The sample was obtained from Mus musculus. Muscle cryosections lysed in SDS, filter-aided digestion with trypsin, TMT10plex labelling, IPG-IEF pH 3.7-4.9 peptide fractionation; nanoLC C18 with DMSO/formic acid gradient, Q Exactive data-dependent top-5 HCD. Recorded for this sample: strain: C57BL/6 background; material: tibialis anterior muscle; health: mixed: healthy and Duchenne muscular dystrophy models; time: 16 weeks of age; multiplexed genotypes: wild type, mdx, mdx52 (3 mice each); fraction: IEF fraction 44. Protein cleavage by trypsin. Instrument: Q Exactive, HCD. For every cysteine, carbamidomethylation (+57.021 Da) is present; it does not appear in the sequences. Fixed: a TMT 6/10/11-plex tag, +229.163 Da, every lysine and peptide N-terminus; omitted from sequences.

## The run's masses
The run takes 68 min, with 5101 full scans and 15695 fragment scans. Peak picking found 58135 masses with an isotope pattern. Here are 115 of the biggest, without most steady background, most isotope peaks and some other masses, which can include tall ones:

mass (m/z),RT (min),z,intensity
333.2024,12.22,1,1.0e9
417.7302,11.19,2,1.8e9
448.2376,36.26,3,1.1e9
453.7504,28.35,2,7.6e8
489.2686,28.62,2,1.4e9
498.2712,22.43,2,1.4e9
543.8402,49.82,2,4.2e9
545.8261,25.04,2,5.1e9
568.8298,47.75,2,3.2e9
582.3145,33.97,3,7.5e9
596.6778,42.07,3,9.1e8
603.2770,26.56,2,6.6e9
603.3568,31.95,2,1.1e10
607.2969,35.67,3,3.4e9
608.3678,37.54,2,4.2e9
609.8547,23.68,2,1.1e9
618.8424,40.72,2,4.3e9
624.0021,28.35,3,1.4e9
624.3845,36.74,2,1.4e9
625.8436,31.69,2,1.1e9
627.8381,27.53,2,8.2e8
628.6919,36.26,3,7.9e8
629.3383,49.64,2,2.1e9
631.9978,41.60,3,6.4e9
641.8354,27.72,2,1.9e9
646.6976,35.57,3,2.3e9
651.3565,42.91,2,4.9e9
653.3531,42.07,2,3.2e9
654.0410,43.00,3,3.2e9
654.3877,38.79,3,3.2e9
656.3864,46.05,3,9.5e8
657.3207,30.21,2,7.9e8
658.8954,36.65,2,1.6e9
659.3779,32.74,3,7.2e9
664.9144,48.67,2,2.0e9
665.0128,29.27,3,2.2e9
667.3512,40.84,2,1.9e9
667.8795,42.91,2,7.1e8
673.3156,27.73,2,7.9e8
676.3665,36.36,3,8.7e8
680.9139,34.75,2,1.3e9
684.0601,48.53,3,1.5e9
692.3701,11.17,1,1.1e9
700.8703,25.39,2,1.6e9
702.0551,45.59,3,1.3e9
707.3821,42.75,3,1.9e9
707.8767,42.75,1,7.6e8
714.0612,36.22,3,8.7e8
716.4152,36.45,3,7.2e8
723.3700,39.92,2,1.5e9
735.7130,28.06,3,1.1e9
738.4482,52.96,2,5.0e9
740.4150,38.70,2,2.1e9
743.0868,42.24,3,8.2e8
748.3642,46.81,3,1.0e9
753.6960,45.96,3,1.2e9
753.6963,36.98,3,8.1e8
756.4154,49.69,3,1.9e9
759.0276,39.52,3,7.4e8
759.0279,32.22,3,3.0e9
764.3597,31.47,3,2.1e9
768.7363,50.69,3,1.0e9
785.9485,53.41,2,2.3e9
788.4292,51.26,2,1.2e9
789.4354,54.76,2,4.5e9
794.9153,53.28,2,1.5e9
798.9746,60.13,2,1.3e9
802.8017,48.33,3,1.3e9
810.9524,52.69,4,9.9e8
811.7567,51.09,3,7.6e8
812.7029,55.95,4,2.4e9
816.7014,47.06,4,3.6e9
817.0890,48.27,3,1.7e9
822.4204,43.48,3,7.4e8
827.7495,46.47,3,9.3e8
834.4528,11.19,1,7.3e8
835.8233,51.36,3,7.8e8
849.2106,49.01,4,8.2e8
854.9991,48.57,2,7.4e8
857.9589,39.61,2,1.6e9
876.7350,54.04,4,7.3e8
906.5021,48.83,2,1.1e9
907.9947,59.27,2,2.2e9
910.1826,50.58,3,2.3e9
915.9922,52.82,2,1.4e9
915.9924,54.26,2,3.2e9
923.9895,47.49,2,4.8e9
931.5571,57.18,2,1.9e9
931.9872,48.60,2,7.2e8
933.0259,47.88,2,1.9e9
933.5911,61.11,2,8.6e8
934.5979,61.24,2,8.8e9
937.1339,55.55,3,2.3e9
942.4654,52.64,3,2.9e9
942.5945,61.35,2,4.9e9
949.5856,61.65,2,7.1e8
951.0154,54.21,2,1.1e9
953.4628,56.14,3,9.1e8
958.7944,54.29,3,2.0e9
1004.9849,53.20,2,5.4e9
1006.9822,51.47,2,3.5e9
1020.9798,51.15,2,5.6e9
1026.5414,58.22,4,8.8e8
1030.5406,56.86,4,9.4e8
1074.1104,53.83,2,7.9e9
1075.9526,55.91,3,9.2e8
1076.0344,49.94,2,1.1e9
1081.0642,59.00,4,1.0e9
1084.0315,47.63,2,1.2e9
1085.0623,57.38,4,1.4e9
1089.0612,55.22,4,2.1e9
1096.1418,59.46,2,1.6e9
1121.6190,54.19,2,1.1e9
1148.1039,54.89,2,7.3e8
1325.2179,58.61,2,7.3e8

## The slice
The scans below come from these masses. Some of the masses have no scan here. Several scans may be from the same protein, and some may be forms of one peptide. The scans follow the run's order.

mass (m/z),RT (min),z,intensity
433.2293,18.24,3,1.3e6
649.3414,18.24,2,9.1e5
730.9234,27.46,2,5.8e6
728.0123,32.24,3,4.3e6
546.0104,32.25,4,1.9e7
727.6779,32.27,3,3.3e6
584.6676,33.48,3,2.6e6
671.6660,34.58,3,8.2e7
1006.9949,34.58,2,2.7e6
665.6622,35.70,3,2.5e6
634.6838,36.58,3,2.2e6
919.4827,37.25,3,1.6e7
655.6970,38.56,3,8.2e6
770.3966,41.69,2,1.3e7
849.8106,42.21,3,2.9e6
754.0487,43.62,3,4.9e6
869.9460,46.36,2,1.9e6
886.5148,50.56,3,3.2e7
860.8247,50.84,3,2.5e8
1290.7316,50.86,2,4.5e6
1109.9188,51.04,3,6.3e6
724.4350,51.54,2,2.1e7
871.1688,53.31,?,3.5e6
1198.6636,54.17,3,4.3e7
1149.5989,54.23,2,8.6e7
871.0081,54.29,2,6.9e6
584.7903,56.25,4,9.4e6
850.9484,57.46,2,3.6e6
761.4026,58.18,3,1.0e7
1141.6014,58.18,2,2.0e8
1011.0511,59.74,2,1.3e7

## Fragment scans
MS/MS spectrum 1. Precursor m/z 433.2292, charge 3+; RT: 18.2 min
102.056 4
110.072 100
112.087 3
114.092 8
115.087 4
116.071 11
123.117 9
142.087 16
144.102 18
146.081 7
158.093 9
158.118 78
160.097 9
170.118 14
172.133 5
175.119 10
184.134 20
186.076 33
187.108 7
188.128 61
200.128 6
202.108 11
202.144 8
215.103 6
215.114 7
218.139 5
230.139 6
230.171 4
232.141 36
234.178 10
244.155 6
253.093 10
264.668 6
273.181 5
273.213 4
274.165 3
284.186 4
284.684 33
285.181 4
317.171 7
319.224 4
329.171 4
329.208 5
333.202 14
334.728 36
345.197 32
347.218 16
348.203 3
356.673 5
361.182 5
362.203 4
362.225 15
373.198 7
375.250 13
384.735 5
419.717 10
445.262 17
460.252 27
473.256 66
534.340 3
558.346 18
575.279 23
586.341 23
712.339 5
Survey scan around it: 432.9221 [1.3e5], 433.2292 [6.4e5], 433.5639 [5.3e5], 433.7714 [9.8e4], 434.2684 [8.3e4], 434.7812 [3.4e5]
Ranking:
1. DQIHDVEGR [0.99]
From: Leucine-rich repeat flightless-interacting protein 2 (Lrrfip2, A0A668KLE1)
Fragment assignments: {"102.056": "immonium E", "110.072": "immonium H", "112.087": "immonium R-NH3", "158.093": "y1-NH3", "175.119": "y1", "187.108": "DV-CO internal", "215.103": "DV internal", "215.114": "y2-NH3", "230.171": "intact tag", "232.141": "y2", "253.093": "HD internal", "345.197": "b1", "356.673": "y6++", "361.182": "y3", "362.203": "b4++", "419.717": "b5++", "445.262": "a2", "460.252": "y4", "473.256": "b2", "558.346": "a3", "575.279": "y5", "586.341": "b3", "712.339": "y6"}

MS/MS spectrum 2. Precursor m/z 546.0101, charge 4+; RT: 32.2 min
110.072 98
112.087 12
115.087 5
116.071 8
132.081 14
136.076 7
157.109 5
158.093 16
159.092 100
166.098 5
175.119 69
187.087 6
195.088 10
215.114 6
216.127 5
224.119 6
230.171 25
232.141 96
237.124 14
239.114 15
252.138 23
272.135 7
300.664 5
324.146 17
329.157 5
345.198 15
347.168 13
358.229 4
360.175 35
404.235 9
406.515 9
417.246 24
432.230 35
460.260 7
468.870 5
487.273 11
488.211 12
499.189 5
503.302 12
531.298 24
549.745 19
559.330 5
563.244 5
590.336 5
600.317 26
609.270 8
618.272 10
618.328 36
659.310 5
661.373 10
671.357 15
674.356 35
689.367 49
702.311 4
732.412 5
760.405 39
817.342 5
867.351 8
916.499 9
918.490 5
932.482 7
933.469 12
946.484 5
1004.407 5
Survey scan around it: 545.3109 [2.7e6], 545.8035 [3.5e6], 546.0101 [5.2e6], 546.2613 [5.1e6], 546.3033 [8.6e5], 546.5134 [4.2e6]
Ranking:
1. DSVSAAWHTYDTDRDGR [0.99]
From: Reticulocalbin-3 (Rcn3, Q8BH97)
Fragment assignments: {"110.072": "immonium H", "112.087": "immonium R-NH3", "136.076": "immonium Y", "157.109": "y1-H2O", "158.093": "y1-NH3", "159.092": "immonium W", "175.119": "y1", "215.114": "y2-NH3", "230.171": "intact tag", "232.141": "y2", "239.114": "HT internal", "252.138": "y4++", "272.135": "DR internal", "324.146": "WH internal", "329.157": "y3-H2O", "345.198": "b1", "347.168": "y3", "360.175": "y6++", "404.235": "a2", "432.230": "b2", "488.211": "DTDR internal", "503.302": "a3", "531.298": "b3", "549.745": "y9++", "590.336": "a4", "600.317": "b4-H2O", "609.270": "y10-H2O++", "618.272": "y10++", "618.328": "b4", "661.373": "a5", "671.357": "b5-H2O", "689.367": "b5", "702.311": "y6-NH3", "732.412": "a6", "760.405": "b6", "817.342": "y7-NH3", "918.490": "a7", "946.484": "b7"}

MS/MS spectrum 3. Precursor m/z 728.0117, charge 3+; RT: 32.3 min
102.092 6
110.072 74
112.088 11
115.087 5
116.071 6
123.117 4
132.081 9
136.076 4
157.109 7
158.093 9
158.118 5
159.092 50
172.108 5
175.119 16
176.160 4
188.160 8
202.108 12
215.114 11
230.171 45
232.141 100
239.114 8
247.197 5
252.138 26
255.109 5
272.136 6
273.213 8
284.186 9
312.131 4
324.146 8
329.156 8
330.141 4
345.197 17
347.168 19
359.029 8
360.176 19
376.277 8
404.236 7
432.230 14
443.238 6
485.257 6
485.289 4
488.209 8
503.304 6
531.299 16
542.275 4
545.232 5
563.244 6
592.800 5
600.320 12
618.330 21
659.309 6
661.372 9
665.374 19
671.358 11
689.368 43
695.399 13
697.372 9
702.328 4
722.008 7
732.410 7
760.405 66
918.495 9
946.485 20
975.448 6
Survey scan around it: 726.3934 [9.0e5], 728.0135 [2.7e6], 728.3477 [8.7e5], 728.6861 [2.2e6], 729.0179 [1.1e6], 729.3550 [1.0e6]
Ranking:
1. DSVSAAWHTYDTDRDGR via the M+1 peak [0.99]
From: Reticulocalbin-3 (Rcn3, Q8BH97)
Fragment assignments: {"110.072": "immonium H", "112.088": "immonium R-NH3", "136.076": "immonium Y", "157.109": "y1-H2O", "158.093": "y1-NH3", "159.092": "immonium W", "175.119": "y1", "215.114": "y2-NH3", "230.171": "intact tag", "232.141": "y2", "239.114": "HT internal", "252.138": "y4++", "272.136": "DR internal", "324.146": "WH internal", "329.156": "y3-H2O", "330.141": "y3-NH3", "345.197": "b1", "347.168": "y3", "360.176": "y6++", "404.236": "a2", "432.230": "b2", "485.257": "y4-H2O", "488.209": "DTDR internal", "503.304": "a3", "531.299": "b3", "542.275": "b8++", "592.800": "b9++", "600.320": "b4-H2O", "618.330": "b4", "661.372": "a5", "671.358": "b5-H2O", "689.368": "b5", "722.008": "precursor-NH3+++", "732.410": "a6", "760.405": "b6", "918.495": "a7", "946.485": "b7", "975.448": "b15++"}

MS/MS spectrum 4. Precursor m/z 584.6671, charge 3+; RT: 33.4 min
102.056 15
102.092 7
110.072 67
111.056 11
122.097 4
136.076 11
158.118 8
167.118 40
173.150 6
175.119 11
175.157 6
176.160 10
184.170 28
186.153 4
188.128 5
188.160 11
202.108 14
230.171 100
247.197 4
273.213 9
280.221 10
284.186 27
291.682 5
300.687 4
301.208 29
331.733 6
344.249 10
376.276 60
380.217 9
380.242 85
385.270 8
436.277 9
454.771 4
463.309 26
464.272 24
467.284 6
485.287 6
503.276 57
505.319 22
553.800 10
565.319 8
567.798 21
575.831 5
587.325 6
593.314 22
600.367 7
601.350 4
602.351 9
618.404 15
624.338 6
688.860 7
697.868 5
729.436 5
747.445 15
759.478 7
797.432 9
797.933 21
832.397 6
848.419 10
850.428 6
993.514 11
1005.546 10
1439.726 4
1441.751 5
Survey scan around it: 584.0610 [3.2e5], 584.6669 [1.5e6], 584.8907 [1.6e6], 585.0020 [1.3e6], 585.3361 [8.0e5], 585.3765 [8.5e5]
Ranking:
1. KGDMDELEK [0.99]
From: Structural maintenance of chromosomes protein 1A (Smc1a, Q9CU62)
Fragment assignments: {"102.056": "immonium E", "230.171": "intact tag", "376.276": "y1", "380.242": "b3++", "503.276": "b5++", "505.319": "y2", "567.798": "b6++", "618.404": "y3", "624.338": "b7++", "688.860": "b8++", "729.436": "y4-H2O", "747.445": "y4", "759.478": "b3", "993.514": "y6", "1005.546": "b5"}

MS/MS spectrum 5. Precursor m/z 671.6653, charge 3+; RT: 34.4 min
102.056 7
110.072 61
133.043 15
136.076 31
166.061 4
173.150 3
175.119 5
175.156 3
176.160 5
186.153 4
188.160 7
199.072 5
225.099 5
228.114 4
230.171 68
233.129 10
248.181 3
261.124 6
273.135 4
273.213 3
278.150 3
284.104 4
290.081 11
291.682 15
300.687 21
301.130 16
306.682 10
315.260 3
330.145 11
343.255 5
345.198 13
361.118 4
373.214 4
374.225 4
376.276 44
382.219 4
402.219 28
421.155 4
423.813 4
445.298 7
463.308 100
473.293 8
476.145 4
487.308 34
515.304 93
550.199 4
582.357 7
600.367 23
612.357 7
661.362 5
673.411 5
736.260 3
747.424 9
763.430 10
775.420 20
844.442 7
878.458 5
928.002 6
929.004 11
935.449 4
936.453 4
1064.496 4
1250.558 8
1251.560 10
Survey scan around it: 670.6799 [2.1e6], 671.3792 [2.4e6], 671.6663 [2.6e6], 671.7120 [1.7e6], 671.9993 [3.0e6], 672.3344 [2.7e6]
Ranking:
1. DGLPYCEADYHSK [0.99]
From: Actin-binding LIM protein 2 (Ablim2, Q8BL65)
Fragment assignments: {"102.056": "immonium E", "110.072": "immonium H", "133.043": "immonium C(cam)", "136.076": "immonium Y", "225.099": "HS internal", "230.171": "intact tag", "233.129": "PY-CO internal", "261.124": "PY internal", "273.135": "YH-CO internal", "290.081": "CE internal", "291.682": "y3-H2O++", "300.687": "y3++", "301.130": "YH internal", "345.198": "b1", "361.118": "CEA internal", "373.214": "y4-H2O++", "374.225": "a2", "376.276": "y1", "382.219": "y4++", "402.219": "b2", "421.155": "PYC internal", "445.298": "y2-H2O", "463.308": "y2", "476.145": "CEAD internal", "487.308": "a3", "515.304": "b3", "550.199": "PYCE internal", "582.357": "y3-H2O", "600.367": "y3", "612.357": "b4", "736.260": "PYCEAD internal", "747.424": "a5", "763.430": "y4", "775.420": "b5", "878.458": "y5", "935.449": "b6", "936.453": "b6 13C", "1064.496": "b7", "1250.558": "b9", "1251.560": "b9 13C"}

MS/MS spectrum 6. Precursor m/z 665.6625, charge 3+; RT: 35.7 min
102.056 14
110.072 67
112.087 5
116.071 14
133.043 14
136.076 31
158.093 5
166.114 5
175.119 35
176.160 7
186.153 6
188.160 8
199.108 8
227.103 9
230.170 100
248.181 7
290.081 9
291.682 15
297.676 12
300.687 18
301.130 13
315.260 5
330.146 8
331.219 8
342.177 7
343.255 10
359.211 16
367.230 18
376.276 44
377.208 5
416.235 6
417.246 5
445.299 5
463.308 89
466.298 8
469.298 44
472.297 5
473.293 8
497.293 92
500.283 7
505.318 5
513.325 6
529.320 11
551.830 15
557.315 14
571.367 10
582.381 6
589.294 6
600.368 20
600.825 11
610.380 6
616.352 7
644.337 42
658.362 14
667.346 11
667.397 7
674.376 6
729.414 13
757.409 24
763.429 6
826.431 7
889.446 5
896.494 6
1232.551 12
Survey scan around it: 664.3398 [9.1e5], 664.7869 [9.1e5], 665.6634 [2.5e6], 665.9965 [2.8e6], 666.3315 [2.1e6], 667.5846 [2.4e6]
Against scan 5, this peptide measures about 18.01 Da lighter. Shared peaks include scan 5's y1, y2, y3, y3++ and y4. Shifted by that mass: scan 5's b3 to 497.293, b5 to 757.409, b9 to 1232.551.
Ranking:
1. D(-18.01)GLPYCEADYHSK [0.85]
From: Actin-binding LIM protein 2 (Ablim2, Q8BL65)
Fragment assignments: {"102.056": "immonium E", "110.072": "immonium H", "133.043": "immonium C(cam)", "136.076": "immonium Y", "230.170": "intact tag", "290.081": "CE internal", "291.682": "y3-H2O++", "300.687": "y3++", "301.130": "YH internal", "376.276": "y1", "445.299": "y2-H2O", "463.308": "y2", "469.298": "a3", "497.293": "b3", "600.368": "y3", "729.414": "a5", "757.409": "b5", "763.429": "y4", "1232.551": "b9"}

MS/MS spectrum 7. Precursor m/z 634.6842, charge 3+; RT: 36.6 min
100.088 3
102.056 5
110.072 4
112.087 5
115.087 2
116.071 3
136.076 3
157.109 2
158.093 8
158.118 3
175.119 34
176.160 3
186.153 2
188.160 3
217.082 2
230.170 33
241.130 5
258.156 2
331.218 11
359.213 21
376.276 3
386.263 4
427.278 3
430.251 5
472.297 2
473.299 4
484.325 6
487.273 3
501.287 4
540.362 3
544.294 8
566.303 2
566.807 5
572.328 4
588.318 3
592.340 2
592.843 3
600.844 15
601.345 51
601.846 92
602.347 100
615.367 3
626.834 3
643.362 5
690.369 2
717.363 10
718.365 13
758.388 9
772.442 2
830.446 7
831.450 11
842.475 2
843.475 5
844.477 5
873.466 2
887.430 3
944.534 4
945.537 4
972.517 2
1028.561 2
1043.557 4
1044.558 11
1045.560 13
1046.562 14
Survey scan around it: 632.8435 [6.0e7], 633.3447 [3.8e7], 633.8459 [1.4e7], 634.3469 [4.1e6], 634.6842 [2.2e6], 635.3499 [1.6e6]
Ranking:
1. EQGVDENETLLLRR via the M+1 peak [0.99]
From: Talin-2 (Tln2, Q71LX4)
Fragment assignments: {"102.056": "immonium E", "112.087": "immonium R-NH3", "157.109": "y1-H2O", "158.093": "y1-NH3", "175.119": "y1", "230.170": "intact tag", "331.218": "y2", "359.213": "b1", "386.263": "y6++", "427.278": "y3-NH3", "487.273": "b2", "540.362": "y4-NH3", "544.294": "b3", "572.328": "y9++", "615.367": "a4", "643.362": "b4", "758.388": "b5", "887.430": "b6"}

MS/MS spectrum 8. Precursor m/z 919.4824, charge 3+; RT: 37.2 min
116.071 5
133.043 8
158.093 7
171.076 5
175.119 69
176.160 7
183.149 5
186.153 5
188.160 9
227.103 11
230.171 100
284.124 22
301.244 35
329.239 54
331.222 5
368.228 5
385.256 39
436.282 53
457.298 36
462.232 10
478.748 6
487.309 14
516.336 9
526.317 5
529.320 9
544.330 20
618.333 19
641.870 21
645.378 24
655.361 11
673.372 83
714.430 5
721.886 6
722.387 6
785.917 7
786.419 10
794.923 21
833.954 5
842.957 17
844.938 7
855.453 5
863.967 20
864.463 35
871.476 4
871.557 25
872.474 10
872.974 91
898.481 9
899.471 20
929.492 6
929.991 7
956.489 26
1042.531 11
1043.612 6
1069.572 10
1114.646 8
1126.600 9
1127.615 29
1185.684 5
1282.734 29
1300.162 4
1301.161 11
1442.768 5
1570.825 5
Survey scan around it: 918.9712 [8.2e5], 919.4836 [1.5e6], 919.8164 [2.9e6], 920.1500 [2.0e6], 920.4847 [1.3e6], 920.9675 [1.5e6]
Ranking:
1. VQSEPEGLGSTCPAAGDKEPLR [0.99]
From: Paxillin (Pxn, A0A1D5RMM8)
Fragment assignments: {"133.043": "immonium C(cam)", "158.093": "y1-NH3", "175.119": "y1", "227.103": "EP internal", "230.171": "intact tag", "284.124": "PEG internal", "301.244": "a1", "329.239": "b1", "368.228": "y3-NH3", "385.256": "y3", "436.282": "y5++", "457.298": "b2", "487.309": "KE internal", "516.336": "a3", "526.317": "b3-H2O", "544.330": "b3", "641.870": "y10++", "645.378": "a4", "655.361": "b4-H2O", "673.372": "b4", "721.886": "y11++", "722.387": "y11++ 13C", "871.476": "a6", "871.557": "y5", "899.471": "b6", "929.492": "y16++", "929.991": "y16++ 13C", "956.489": "b7", "1042.531": "y18++", "1043.612": "y7", "1069.572": "b8", "1114.646": "y8", "1126.600": "b9", "1185.684": "y9", "1282.734": "y10", "1442.768": "y11"}

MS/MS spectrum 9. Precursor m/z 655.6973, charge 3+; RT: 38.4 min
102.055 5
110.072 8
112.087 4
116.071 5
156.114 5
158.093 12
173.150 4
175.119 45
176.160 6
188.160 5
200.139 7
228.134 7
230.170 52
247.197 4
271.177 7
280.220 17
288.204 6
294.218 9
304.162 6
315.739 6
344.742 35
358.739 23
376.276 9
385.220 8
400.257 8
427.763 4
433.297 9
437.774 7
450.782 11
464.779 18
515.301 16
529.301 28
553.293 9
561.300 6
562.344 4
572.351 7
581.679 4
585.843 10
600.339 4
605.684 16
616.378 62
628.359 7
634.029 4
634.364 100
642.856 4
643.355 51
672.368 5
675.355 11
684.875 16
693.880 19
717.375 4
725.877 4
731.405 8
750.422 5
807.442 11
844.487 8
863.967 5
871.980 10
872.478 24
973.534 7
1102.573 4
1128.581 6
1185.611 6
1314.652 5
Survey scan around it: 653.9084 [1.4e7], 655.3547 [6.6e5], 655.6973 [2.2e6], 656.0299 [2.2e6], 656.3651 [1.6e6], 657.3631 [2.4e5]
Ranking:
1. KEM(+15.99)EELDTLNIR [0.99]
From: DDB1- and CUL4-associated factor 6 (Dcaf6, Q9DC22)
Fragment assignments: {"102.055": "immonium E", "112.087": "immonium R-NH3", "158.093": "y1-NH3", "175.119": "y1", "230.170": "intact tag", "271.177": "y2-NH3", "288.204": "y2", "294.218": "b1++", "358.739": "b2++", "385.220": "y3-NH3", "561.300": "b5++", "616.378": "y5", "634.364": "precursor-CH4SO+++", "675.355": "b7++", "725.877": "b8++", "731.405": "y6", "844.487": "y7", "973.534": "y8", "1102.573": "y9", "1185.611": "y10-CH4SO", "1314.652": "y11-CH4SO"}

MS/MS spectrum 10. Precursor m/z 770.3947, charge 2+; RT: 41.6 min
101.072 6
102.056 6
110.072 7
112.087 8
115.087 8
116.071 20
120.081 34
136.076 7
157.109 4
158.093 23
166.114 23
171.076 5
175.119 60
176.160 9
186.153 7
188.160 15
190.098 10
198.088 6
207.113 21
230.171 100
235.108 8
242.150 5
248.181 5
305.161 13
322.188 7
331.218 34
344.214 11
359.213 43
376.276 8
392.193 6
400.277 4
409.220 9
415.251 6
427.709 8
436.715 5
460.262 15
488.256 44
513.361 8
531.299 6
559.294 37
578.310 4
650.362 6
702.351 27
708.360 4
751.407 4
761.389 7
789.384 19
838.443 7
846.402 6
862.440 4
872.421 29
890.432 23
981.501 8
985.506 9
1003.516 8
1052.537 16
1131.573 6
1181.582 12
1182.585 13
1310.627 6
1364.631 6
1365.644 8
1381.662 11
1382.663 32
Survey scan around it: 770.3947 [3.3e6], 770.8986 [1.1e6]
Ranking:
1. EEAE(+14.02)STLQSFR [0.90]
From: Vimentin (Vim, P20152)
Fragment assignments: {"101.072": "immonium Q", "102.056": "immonium E", "112.087": "immonium R-NH3", "120.081": "immonium F", "157.109": "y1-H2O", "158.093": "y1-NH3", "175.119": "y1", "207.113": "SF-CO internal", "230.171": "intact tag", "235.108": "SF internal", "242.150": "LQ internal", "305.161": "y2-NH3", "322.188": "y2", "331.218": "a1", "359.213": "b1", "392.193": "y3-NH3", "409.220": "y3", "460.262": "a2", "488.256": "b2", "531.299": "a3", "559.294": "b3", "650.362": "y5", "702.351": "b4", "751.407": "y6", "761.389": "precursor-H2O++", "789.384": "b5", "838.443": "y7", "862.440": "a6", "872.421": "b6-H2O", "890.432": "b6", "981.501": "y8", "985.506": "b7-H2O", "1003.516": "b7", "1052.537": "y9", "1131.573": "b8", "1181.582": "y10", "1182.585": "y10 13C"}

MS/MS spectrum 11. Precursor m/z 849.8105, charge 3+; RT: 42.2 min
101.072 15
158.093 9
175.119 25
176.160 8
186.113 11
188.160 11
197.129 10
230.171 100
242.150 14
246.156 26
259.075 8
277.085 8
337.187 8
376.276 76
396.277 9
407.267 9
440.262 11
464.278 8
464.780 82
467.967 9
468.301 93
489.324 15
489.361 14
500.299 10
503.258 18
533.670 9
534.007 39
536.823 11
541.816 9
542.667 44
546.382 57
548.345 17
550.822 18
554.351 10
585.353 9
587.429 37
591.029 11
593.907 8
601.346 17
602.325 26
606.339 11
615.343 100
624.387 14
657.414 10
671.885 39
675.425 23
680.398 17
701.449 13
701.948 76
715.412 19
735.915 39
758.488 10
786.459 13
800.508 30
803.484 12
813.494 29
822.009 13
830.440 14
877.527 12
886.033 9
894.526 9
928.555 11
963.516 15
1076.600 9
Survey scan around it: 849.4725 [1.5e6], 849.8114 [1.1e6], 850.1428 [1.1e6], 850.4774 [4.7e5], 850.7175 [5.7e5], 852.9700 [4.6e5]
Ranking:
1. KPEDATELQLCQEGIK via the M+1 peak [0.99]
From: HEAT repeat-containing protein 5A (Heatr5a, Q5PRF0)
Fragment assignments: {"101.072": "immonium Q", "230.171": "intact tag", "242.150": "LQ internal", "376.276": "y1", "407.267": "b3++", "464.780": "b4++", "489.361": "y2", "500.299": "b5++", "541.816": "b6-H2O++", "546.382": "y3", "550.822": "b6++", "587.429": "b1", "606.339": "b7-H2O++", "615.343": "b7++", "657.414": "y4-H2O", "671.885": "b8++", "675.425": "y4", "735.915": "b9++", "786.459": "y5-NH3", "803.484": "y5", "928.555": "b4", "963.516": "y6", "1076.600": "y7"}

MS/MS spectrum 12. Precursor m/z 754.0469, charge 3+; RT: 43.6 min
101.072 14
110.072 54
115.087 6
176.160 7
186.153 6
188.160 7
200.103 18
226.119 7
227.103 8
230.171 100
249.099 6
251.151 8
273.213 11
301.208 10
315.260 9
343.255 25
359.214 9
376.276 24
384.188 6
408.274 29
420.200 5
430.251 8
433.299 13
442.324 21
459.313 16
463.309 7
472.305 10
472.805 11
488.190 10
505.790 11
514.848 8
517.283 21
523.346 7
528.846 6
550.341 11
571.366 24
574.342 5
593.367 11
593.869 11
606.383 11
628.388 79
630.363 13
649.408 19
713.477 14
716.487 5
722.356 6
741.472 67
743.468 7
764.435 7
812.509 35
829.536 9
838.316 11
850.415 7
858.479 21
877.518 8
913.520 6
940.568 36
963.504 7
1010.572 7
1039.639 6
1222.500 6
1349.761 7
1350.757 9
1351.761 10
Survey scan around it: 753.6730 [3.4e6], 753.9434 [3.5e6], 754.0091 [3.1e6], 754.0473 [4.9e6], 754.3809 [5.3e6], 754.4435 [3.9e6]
Ranking:
1. LVEGLAQVPQGHCEEHLD [0.99]
From: Tripartite motif-containing protein 72 (Trim72, Q1XH17)
Fragment assignments: {"101.072": "immonium Q", "110.072": "immonium H", "230.171": "intact tag", "315.260": "a1", "343.255": "b1", "384.188": "y3", "420.200": "PQGH internal", "442.324": "b2", "571.366": "b3", "628.388": "b4", "713.477": "a5", "741.472": "b5", "812.509": "b6", "940.568": "b7", "1039.639": "b8"}

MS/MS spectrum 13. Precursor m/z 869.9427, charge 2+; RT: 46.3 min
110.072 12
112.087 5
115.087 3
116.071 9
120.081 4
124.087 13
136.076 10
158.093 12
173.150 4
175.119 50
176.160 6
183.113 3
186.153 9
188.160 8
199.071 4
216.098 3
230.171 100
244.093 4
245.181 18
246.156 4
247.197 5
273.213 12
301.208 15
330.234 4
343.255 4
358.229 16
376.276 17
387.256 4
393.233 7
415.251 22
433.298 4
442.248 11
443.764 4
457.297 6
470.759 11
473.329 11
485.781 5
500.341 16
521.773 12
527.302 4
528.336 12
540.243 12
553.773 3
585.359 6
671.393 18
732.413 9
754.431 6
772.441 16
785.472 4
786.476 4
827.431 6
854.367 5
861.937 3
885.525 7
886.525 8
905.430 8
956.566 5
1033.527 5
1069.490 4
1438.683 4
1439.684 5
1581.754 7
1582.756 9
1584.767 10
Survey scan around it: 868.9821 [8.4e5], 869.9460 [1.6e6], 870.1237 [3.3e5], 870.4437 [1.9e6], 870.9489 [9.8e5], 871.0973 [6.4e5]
Ranking:
1. AGGIE(+14.02)TIANEYSDR [0.90]
From: Heat shock 70 kDa protein 4 (Hspa4, Q61316)
Fragment assignments: {"112.087": "immonium R-NH3", "136.076": "immonium Y", "158.093": "y1-NH3", "175.119": "y1", "230.171": "intact tag", "273.213": "a1", "301.208": "b1", "330.234": "a2", "358.229": "b2", "387.256": "a3", "415.251": "b3", "500.341": "a4", "528.336": "b4", "540.243": "y4", "671.393": "b5", "754.431": "b6-H2O", "772.441": "b6", "854.367": "y7", "885.525": "b7", "956.566": "b8", "1438.683": "y13", "1439.684": "y13 13C"}

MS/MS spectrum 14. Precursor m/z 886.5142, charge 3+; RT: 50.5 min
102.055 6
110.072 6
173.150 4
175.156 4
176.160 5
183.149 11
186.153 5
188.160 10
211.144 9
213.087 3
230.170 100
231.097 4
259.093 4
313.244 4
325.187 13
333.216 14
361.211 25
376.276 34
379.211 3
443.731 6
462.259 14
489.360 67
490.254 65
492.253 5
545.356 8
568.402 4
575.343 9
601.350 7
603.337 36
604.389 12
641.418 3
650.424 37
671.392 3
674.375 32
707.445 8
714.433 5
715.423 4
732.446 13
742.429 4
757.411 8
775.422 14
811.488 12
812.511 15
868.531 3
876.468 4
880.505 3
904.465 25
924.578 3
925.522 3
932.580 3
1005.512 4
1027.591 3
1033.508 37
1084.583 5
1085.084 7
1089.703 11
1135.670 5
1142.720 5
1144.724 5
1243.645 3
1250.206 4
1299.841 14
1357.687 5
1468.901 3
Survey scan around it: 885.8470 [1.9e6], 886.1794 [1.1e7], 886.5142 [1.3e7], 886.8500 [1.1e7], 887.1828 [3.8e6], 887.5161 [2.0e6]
Ranking:
1. MEIATEEPLNPIKQDIK via the M+1 peak [0.99]
From: Inorganic pyrophosphatase 2, mitochondrial (Ppa2, Q91VM9)
Fragment assignments: {"102.055": "immonium E", "183.149": "PL-CO internal", "211.144": "PL internal", "213.087": "TE-H2O internal", "230.170": "intact tag", "231.097": "TE internal", "259.093": "EE internal", "325.187": "PLN internal", "333.216": "a1", "361.211": "b1", "376.276": "y1", "462.259": "a2", "489.360": "y2", "490.254": "b2", "545.356": "y5++", "568.402": "PIK internal", "575.343": "a3", "601.350": "KQD internal", "603.337": "b3", "604.389": "y3", "641.418": "y7-H2O++", "650.424": "y7++", "674.375": "b4", "707.445": "y8++", "714.433": "y4-H2O", "715.423": "y4-NH3", "732.446": "y4", "757.411": "b5-H2O", "775.422": "b5", "811.488": "PIKQD internal", "812.511": "y10++", "876.468": "a6", "880.505": "precursor-NH3+++", "904.465": "b6", "924.578": "PIKQDI internal", "1005.512": "a7", "1027.591": "y14++", "1033.508": "b7", "1084.583": "b15++", "1085.084": "b15++ 13C", "1089.703": "y5", "1243.645": "b9", "1299.841": "y7", "1357.687": "b10"}

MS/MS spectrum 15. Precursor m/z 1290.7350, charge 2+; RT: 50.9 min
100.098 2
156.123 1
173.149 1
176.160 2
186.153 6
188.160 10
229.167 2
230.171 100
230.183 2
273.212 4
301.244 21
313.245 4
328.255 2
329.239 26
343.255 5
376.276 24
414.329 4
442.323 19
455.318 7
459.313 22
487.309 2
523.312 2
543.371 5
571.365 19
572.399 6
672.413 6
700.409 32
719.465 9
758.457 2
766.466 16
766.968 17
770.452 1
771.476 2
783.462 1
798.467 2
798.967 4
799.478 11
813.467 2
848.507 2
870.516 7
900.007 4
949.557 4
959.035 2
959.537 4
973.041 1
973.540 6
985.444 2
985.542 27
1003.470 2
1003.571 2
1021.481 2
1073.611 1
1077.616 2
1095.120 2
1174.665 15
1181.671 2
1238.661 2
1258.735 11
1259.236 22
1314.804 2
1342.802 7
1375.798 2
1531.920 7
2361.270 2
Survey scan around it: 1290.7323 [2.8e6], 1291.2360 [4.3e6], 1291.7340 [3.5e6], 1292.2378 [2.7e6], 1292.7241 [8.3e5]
Ranking:
1. VLEEVADKPQTEFLM(+15.99)K [0.99]
From: Tripartite motif-containing protein 72 (Trim72, Q1XH17)
Fragment assignments: {"230.171": "intact tag", "301.244": "a1", "329.239": "b1", "376.276": "y1", "414.329": "a2", "442.323": "b2", "459.313": "y2-CH4SO", "523.312": "y2", "543.371": "a3", "571.365": "b3", "572.399": "y3-CH4SO", "672.413": "a4", "700.409": "b4", "719.465": "y4-CH4SO", "766.466": "y9-CH4SO++", "766.968": "y9-CH4SO++ 13C", "783.462": "y4", "798.467": "y9++", "799.478": "b5", "848.507": "y5-CH4SO", "870.516": "b6", "949.557": "y6-CH4SO", "973.041": "b13++", "985.542": "b7", "1077.616": "y7-CH4SO", "1174.665": "y8-CH4SO", "1238.661": "y8", "1258.735": "precursor-CH4SO++", "1259.236": "precursor-CH4SO++ 13C", "1314.804": "a8", "1342.802": "b8", "1531.920": "y9-CH4SO"}

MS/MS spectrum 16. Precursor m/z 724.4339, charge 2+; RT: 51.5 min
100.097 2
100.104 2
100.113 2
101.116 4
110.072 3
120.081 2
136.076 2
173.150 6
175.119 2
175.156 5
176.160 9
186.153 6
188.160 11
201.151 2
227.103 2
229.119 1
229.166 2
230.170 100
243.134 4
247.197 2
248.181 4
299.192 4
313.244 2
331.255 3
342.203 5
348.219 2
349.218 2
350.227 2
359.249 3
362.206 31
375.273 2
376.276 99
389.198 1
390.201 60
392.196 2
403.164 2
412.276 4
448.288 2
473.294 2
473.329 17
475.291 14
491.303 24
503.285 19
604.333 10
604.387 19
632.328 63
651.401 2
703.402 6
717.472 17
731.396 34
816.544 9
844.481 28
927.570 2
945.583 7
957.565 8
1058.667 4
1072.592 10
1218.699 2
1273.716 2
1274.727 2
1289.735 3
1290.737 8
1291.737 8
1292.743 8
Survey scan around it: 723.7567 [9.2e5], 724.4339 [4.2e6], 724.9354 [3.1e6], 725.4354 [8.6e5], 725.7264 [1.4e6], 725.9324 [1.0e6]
Ranking:
1. CIEVLIDK [0.99]
From: Cullin-2 (Cul2, Q9D4H8)
Fragment assignments: {"229.119": "EV internal", "230.170": "intact tag", "243.134": "IE internal", "342.203": "IEV internal", "359.249": "y1-NH3", "362.206": "a1", "376.276": "y1", "390.201": "b1", "473.294": "y6++", "475.291": "a2", "491.303": "y2", "503.285": "b2", "604.333": "a3", "604.387": "y3", "632.328": "b3", "703.402": "a4", "717.472": "y4", "731.396": "b4", "816.544": "y5", "844.481": "b5", "927.570": "y6-H2O", "945.583": "y6", "957.565": "b6", "1058.667": "y7", "1072.592": "b7"}

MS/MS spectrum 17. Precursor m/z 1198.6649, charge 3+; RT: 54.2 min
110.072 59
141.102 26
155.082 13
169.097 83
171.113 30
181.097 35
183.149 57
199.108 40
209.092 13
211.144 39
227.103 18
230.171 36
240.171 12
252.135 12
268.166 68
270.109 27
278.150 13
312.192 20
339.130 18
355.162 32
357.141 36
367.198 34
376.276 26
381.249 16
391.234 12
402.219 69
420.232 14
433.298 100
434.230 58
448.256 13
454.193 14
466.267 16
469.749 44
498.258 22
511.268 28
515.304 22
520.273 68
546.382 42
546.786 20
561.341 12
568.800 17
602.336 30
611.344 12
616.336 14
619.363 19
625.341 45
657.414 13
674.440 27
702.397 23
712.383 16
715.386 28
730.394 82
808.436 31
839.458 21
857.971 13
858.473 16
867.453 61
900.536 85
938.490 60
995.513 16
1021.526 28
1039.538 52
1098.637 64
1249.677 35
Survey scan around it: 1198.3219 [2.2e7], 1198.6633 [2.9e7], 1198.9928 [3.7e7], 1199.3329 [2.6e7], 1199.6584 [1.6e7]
Ranking:
1. GDLSQHATPLPTPAVLPGDSPITPTPEQIGK via the M+1 peak [0.99]
From: Target of Myb1 membrane trafficking protein (Tom1, O88746)
Fragment assignments: {"110.072": "immonium H", "141.102": "PA-CO internal", "155.082": "PG internal", "169.097": "PA internal", "171.113": "AV internal", "181.097": "TP-H2O internal", "183.149": "PL-CO internal", "199.108": "TP internal", "209.092": "PE-H2O internal", "211.144": "PL internal", "227.103": "PE internal", "230.171": "intact tag", "268.166": "PAV internal", "270.109": "PGD internal", "312.192": "TPL internal", "355.162": "PEQ internal", "357.141": "PGDS internal", "367.198": "PTPA internal", "376.276": "y1", "381.249": "PAVL internal", "402.219": "b2", "433.298": "y2", "434.230": "b6++", "454.193": "PGDSP internal", "466.267": "PTPAV internal", "469.749": "b7++", "511.268": "b8-H2O++", "515.304": "b3", "520.273": "b8++", "546.382": "y3", "568.800": "b9++", "602.336": "b4", "616.336": "b10-H2O++", "625.341": "b10++", "657.414": "y4-NH3", "674.440": "y4", "702.397": "a5", "712.383": "b5-H2O", "715.386": "b12-H2O++", "730.394": "b5", "808.436": "b14++", "839.458": "a6", "857.971": "b15++", "858.473": "b15++ 13C", "867.453": "b6", "900.536": "y6", "938.490": "b7", "1021.526": "b8-H2O", "1039.538": "b8", "1098.637": "y8", "1249.677": "b10"}

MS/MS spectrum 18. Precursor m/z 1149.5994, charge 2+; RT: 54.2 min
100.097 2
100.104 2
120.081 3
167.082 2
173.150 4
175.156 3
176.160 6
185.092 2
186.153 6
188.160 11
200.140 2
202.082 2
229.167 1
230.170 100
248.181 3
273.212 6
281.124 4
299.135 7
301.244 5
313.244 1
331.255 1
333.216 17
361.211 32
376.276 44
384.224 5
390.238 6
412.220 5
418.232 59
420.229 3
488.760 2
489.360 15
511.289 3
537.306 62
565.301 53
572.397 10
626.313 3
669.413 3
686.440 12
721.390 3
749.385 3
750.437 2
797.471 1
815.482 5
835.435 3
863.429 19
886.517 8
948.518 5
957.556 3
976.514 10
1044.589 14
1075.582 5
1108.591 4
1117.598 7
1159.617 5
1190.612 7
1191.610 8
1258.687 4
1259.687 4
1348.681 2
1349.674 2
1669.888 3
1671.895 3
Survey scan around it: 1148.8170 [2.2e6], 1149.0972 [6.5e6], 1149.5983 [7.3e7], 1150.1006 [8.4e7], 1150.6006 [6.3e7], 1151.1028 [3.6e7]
Ranking:
1. MGFPSNIVDSAAENM(+15.99)IK [0.99]
From: Succinate--CoA ligase [ADP-forming] subunit beta, mitochondrial (Sucla2, Q9Z2I9)
Fragment assignments: {"120.081": "immonium F", "167.082": "PS-H2O internal", "185.092": "PS internal", "202.082": "SN internal", "230.170": "intact tag", "281.124": "PSN-H2O internal", "299.135": "PSN internal", "333.216": "a1", "361.211": "b1", "376.276": "y1", "390.238": "a2", "412.220": "PSNI internal", "418.232": "b2", "489.360": "y2", "511.289": "PSNIV internal", "537.306": "a3", "565.301": "b3", "572.397": "y3-CH4SO", "626.313": "PSNIVD internal", "686.440": "y4-CH4SO", "721.390": "a5", "749.385": "b5", "750.437": "y4", "815.482": "y5-CH4SO", "835.435": "a6", "863.429": "b6", "886.517": "y6-CH4SO", "948.518": "a7", "957.556": "y7-CH4SO", "976.514": "b7", "1044.589": "y8-CH4SO", "1075.582": "b8", "1108.591": "y8", "1117.598": "precursor-CH4SO++", "1159.617": "y9-CH4SO", "1190.612": "b9", "1191.610": "b9 13C", "1258.687": "y10-CH4SO", "1259.687": "y10-CH4SO 13C", "1348.681": "b11", "1349.674": "b11 13C", "1669.888": "y14-CH4SO"}

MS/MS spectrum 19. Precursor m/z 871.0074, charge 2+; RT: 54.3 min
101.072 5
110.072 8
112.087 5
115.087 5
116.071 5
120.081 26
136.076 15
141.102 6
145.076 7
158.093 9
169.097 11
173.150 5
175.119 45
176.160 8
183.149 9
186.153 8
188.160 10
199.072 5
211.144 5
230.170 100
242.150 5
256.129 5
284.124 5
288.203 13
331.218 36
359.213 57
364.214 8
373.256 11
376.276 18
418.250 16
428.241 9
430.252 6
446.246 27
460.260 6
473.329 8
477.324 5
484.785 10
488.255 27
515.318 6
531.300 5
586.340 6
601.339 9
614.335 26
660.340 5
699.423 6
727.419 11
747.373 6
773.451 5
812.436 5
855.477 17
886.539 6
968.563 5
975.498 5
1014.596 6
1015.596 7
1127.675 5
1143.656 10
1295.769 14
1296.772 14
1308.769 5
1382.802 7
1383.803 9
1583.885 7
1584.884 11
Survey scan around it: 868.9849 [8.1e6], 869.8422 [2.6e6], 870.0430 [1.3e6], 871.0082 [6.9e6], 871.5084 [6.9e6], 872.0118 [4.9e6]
Ranking:
1. ESPAIQLASLEVVR [0.99]
From: HEAT repeat-containing protein 5A (Heatr5a, Q5PRF0)
Fragment assignments: {"101.072": "immonium Q", "112.087": "immonium R-NH3", "158.093": "y1-NH3", "175.119": "y1", "230.170": "intact tag", "256.129": "SPA internal", "331.218": "a1", "359.213": "b1", "373.256": "y3", "418.250": "a2", "446.246": "b2", "586.340": "a4", "614.335": "b4", "699.423": "a5", "727.419": "b5", "773.451": "y7", "855.477": "b6", "886.539": "y8", "968.563": "b7", "1014.596": "y9", "1015.596": "y9 13C", "1127.675": "y10", "1295.769": "y12", "1296.772": "y12 13C", "1382.802": "y13", "1383.803": "y13 13C"}

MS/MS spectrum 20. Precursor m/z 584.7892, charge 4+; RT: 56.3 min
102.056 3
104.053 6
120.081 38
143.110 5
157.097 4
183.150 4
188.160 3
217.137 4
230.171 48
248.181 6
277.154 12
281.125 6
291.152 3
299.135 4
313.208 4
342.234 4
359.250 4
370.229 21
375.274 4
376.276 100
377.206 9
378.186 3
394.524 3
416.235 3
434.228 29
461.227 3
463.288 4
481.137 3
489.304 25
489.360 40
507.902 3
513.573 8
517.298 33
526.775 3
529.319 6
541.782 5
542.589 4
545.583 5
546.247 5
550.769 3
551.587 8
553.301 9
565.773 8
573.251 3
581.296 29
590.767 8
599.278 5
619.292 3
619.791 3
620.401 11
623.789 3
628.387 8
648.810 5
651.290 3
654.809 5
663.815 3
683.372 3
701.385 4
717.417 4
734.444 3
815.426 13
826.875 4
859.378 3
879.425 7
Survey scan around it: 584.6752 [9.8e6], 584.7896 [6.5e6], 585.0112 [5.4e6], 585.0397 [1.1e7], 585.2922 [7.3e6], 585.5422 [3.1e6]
Ranking:
1. M(+15.99)GFPSNIVDSAAENMIK + a calcium ion in place of two protons (+37.947 Da) (site open) [0.90]
From: Succinate--CoA ligase [ADP-forming] subunit beta, mitochondrial (Sucla2, Q9Z2I9)
Fragment assignments: {"104.053": "immonium M", "120.081": "immonium F", "230.171": "intact tag", "281.125": "PSN-H2O internal", "299.135": "PSN internal", "359.250": "y1-NH3", "370.229": "b2-CH4SO", "376.276": "y1", "377.206": "b1", "434.228": "b2", "489.360": "y2", "517.298": "b3-CH4SO", "553.301": "a3", "565.773": "y8++", "581.296": "b3", "620.401": "y3", "663.815": "y10-H2O++", "701.385": "b5-CH4SO", "717.417": "y4-NH3", "734.444": "y4", "815.426": "b6-CH4SO", "879.425": "b6"}

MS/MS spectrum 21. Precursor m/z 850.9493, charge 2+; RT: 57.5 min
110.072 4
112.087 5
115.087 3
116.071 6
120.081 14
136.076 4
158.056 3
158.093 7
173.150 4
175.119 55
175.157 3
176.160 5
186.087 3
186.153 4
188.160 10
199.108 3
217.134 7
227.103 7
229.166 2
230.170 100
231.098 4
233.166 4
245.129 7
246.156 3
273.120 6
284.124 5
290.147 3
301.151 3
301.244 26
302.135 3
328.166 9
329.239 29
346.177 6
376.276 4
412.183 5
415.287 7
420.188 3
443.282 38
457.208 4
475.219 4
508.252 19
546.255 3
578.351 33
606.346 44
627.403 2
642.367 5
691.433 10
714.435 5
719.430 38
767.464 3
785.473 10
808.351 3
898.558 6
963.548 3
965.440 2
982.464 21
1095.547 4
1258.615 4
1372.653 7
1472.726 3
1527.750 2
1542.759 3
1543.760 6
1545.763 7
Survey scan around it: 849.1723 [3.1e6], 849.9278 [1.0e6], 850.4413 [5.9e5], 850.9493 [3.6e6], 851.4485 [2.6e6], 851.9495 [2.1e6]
Ranking:
1. VNYLPFTEAFDR [0.99]
From: Selenoprotein N (Selenon, D3Z2R5)
Fragment assignments: {"112.087": "immonium R-NH3", "120.081": "immonium F", "136.076": "immonium Y", "158.093": "y1-NH3", "175.119": "y1", "217.134": "PF-CO internal", "230.170": "intact tag", "231.098": "TE internal", "245.129": "PF internal", "273.120": "y2-NH3", "284.124": "TEA-H2O internal", "290.147": "y2", "301.244": "a1", "302.135": "TEA internal", "328.166": "PFT-H2O internal", "329.239": "b1", "346.177": "PFT internal", "415.287": "a2", "420.188": "y3-NH3", "443.282": "b2", "475.219": "PFTE internal", "508.252": "y4", "546.255": "PFTEA internal", "578.351": "a3", "606.346": "b3", "691.433": "a4", "719.430": "b4", "963.548": "b6", "965.440": "y8-NH3", "982.464": "y8", "1095.547": "y9", "1258.615": "y10", "1372.653": "y11"}

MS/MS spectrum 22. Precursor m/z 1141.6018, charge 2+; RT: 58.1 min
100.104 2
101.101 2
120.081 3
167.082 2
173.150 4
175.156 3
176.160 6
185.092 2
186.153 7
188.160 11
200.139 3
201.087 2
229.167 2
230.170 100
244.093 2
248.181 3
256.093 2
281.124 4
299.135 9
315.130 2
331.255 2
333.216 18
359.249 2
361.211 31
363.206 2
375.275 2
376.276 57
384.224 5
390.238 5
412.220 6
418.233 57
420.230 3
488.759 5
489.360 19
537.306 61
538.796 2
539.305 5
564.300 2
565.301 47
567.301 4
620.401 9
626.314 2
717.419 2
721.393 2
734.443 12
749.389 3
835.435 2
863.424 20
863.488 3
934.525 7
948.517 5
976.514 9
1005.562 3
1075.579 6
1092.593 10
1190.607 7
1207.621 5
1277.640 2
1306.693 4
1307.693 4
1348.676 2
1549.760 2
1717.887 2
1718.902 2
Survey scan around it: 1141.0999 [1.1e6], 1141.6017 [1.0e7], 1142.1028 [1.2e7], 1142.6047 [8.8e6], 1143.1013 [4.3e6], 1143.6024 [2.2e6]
Compared with scan 18, this peptide measures about 16.00 Da lighter. Recurring here: that scan's b5, b6, b7, b8, b9, b11, y1 and y2. Shifted by that mass: that scan's y4 to 734.443, y8 to 1092.593.
Ranking:
1. MGFPSNIVDSAAENMIK [0.99]
From: Succinate--CoA ligase [ADP-forming] subunit beta, mitochondrial (Sucla2, Q9Z2I9)
Fragment assignments: {"120.081": "immonium F", "167.082": "PS-H2O internal", "185.092": "PS internal", "201.087": "AE internal", "230.170": "intact tag", "244.093": "EN internal", "281.124": "PSN-H2O internal", "299.135": "PSN internal", "315.130": "AEN internal", "333.216": "a1", "359.249": "y1-NH3", "361.211": "b1", "376.276": "y1", "390.238": "a2", "412.220": "PSNI internal", "418.233": "b2", "489.360": "y2", "537.306": "a3", "565.301": "b3", "620.401": "y3", "626.314": "PSNIVD internal", "717.419": "y4-NH3", "721.393": "a5", "734.443": "y4", "749.389": "b5", "835.435": "a6", "863.424": "b6", "863.488": "y5", "934.525": "y6", "948.517": "a7", "976.514": "b7", "1005.562": "y7", "1075.579": "b8", "1092.593": "y8", "1190.607": "b9", "1207.621": "y9", "1277.640": "b10", "1306.693": "y10", "1307.693": "y10 13C", "1348.676": "b11", "1717.887": "y14", "1718.902": "y14 13C"}

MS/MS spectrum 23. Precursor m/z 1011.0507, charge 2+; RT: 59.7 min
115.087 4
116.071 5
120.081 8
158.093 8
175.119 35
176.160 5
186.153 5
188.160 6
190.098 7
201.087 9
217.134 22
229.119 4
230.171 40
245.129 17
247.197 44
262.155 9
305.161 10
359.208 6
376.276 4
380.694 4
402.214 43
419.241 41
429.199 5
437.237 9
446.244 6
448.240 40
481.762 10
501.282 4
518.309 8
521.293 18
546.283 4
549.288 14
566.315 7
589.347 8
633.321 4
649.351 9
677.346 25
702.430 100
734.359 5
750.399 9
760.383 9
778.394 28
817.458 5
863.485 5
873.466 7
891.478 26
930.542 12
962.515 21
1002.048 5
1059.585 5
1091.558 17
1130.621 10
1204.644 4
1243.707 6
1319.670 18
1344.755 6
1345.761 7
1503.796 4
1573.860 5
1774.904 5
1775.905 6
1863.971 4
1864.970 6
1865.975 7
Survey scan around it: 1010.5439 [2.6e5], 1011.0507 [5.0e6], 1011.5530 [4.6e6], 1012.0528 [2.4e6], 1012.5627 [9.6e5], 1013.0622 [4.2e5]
Ranking:
1. W(+31.99)TQTLAELDLAVPFR [0.90]
From: Nuclear migration protein nudC (Nudc, O35685)
Fragment assignments: {"120.081": "immonium F", "158.093": "y1-NH3", "175.119": "y1", "201.087": "AE internal", "217.134": "PF-CO internal", "229.119": "LD internal", "230.171": "intact tag", "245.129": "PF internal", "305.161": "y2-NH3", "402.214": "y3-NH3", "419.241": "y3", "429.199": "AELD internal", "448.240": "b1", "501.282": "y4-NH3", "518.309": "y4", "521.293": "a2", "549.288": "b2", "589.347": "y5", "649.351": "a3", "677.346": "b3", "702.430": "y6", "750.399": "a4", "760.383": "b4-H2O", "778.394": "b4", "817.458": "y7", "863.485": "a5", "873.466": "b5-H2O", "891.478": "b5", "930.542": "y8", "962.515": "b6", "1002.048": "precursor-H2O++", "1059.585": "y9", "1091.558": "b7", "1130.621": "y10", "1204.644": "b8", "1243.707": "y11", "1319.670": "b9", "1344.755": "y12", "1345.761": "y12 13C", "1503.796": "b11", "1573.860": "y14"}

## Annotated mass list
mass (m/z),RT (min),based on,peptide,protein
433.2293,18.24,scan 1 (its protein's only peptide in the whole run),DQIHDVEGR,Lrrfip2 (rests on one peptide)
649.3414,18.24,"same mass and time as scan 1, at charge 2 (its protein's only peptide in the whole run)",DQIHDVEGR,Lrrfip2 (rests on one peptide)
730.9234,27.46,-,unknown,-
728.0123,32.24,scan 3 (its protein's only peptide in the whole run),DSVSAAWHTYDTDRDGR via the M+1 peak,Rcn3 (rests on one peptide)
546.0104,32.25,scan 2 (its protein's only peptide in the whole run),DSVSAAWHTYDTDRDGR,Rcn3 (rests on one peptide)
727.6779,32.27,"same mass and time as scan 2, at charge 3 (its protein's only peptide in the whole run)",DSVSAAWHTYDTDRDGR,Rcn3 (rests on one peptide)
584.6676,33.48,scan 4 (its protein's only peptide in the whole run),KGDMDELEK,Smc1a (rests on one peptide)
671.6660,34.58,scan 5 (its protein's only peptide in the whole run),DGLPYCEADYHSK,Ablim2 (rests on one peptide)
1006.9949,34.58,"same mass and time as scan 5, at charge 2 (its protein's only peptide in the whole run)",DGLPYCEADYHSK,Ablim2 (rests on one peptide)
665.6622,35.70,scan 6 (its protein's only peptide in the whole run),D(-18.01)GLPYCEADYHSK,Ablim2 (rests on one peptide)
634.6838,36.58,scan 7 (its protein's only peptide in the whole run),EQGVDENETLLLRR via the M+1 peak,Tln2 (rests on one peptide)
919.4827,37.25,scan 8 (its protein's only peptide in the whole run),VQSEPEGLGSTCPAAGDKEPLR,Pxn (rests on one peptide)
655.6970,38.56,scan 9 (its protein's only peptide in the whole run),KEM(+15.99)EELDTLNIR,Dcaf6 (rests on one peptide)
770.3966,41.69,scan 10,EEAE(+14.02)STLQSFR,Vim
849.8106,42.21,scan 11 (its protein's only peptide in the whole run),KPEDATELQLCQEGIK via the M+1 peak,Heatr5a (rests on one peptide)
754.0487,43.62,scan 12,LVEGLAQVPQGHCEEHLD,Trim72
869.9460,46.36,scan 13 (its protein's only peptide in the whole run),AGGIE(+14.02)TIANEYSDR,Hspa4 (rests on one peptide)
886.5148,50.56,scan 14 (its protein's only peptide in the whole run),MEIATEEPLNPIKQDIK via the M+1 peak,Ppa2 (rests on one peptide)
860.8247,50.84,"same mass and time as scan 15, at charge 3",VLEEVADKPQTEFLM(+15.99)K,Trim72
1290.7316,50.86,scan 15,VLEEVADKPQTEFLM(+15.99)K,Trim72
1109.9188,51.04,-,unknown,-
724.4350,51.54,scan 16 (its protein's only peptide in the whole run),CIEVLIDK,Cul2 (rests on one peptide)
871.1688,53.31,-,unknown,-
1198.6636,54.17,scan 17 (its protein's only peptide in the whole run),GDLSQHATPLPTPAVLPGDSPITPTPEQIGK via the M+1 peak,Tom1 (rests on one peptide)
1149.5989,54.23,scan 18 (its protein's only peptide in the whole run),MGFPSNIVDSAAENM(+15.99)IK,Sucla2 (rests on one peptide)
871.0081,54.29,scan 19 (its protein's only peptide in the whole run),ESPAIQLASLEVVR,Heatr5a (rests on one peptide)
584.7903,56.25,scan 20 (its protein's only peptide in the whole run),M(+15.99)GFPSNIVDSAAENMIK with a calcium ion in place of two protons (+37.947 Da); the site is not settled,Sucla2 (rests on one peptide)
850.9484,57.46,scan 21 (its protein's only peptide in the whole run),VNYLPFTEAFDR,Selenon (rests on one peptide)
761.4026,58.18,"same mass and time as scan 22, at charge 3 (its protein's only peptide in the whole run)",MGFPSNIVDSAAENMIK,Sucla2 (rests on one peptide)
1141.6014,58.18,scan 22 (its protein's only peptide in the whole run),MGFPSNIVDSAAENMIK,Sucla2 (rests on one peptide)
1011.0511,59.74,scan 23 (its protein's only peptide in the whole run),W(+31.99)TQTLAELDLAVPFR,Nudc (rests on one peptide)

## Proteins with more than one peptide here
- Scans 11 and 19: 2 peptides of HEAT repeat-containing protein 5A (Heatr5a, Q5PRF0). These scans cover residues 1618-1631 and 1909-1924 of its 2038 residues.
- Scans 12 and 15: 2 peptides of Tripartite motif-containing protein 72 (Trim72, Q1XH17). These scans cover residues 74-91 and 225-240 of its 477 residues.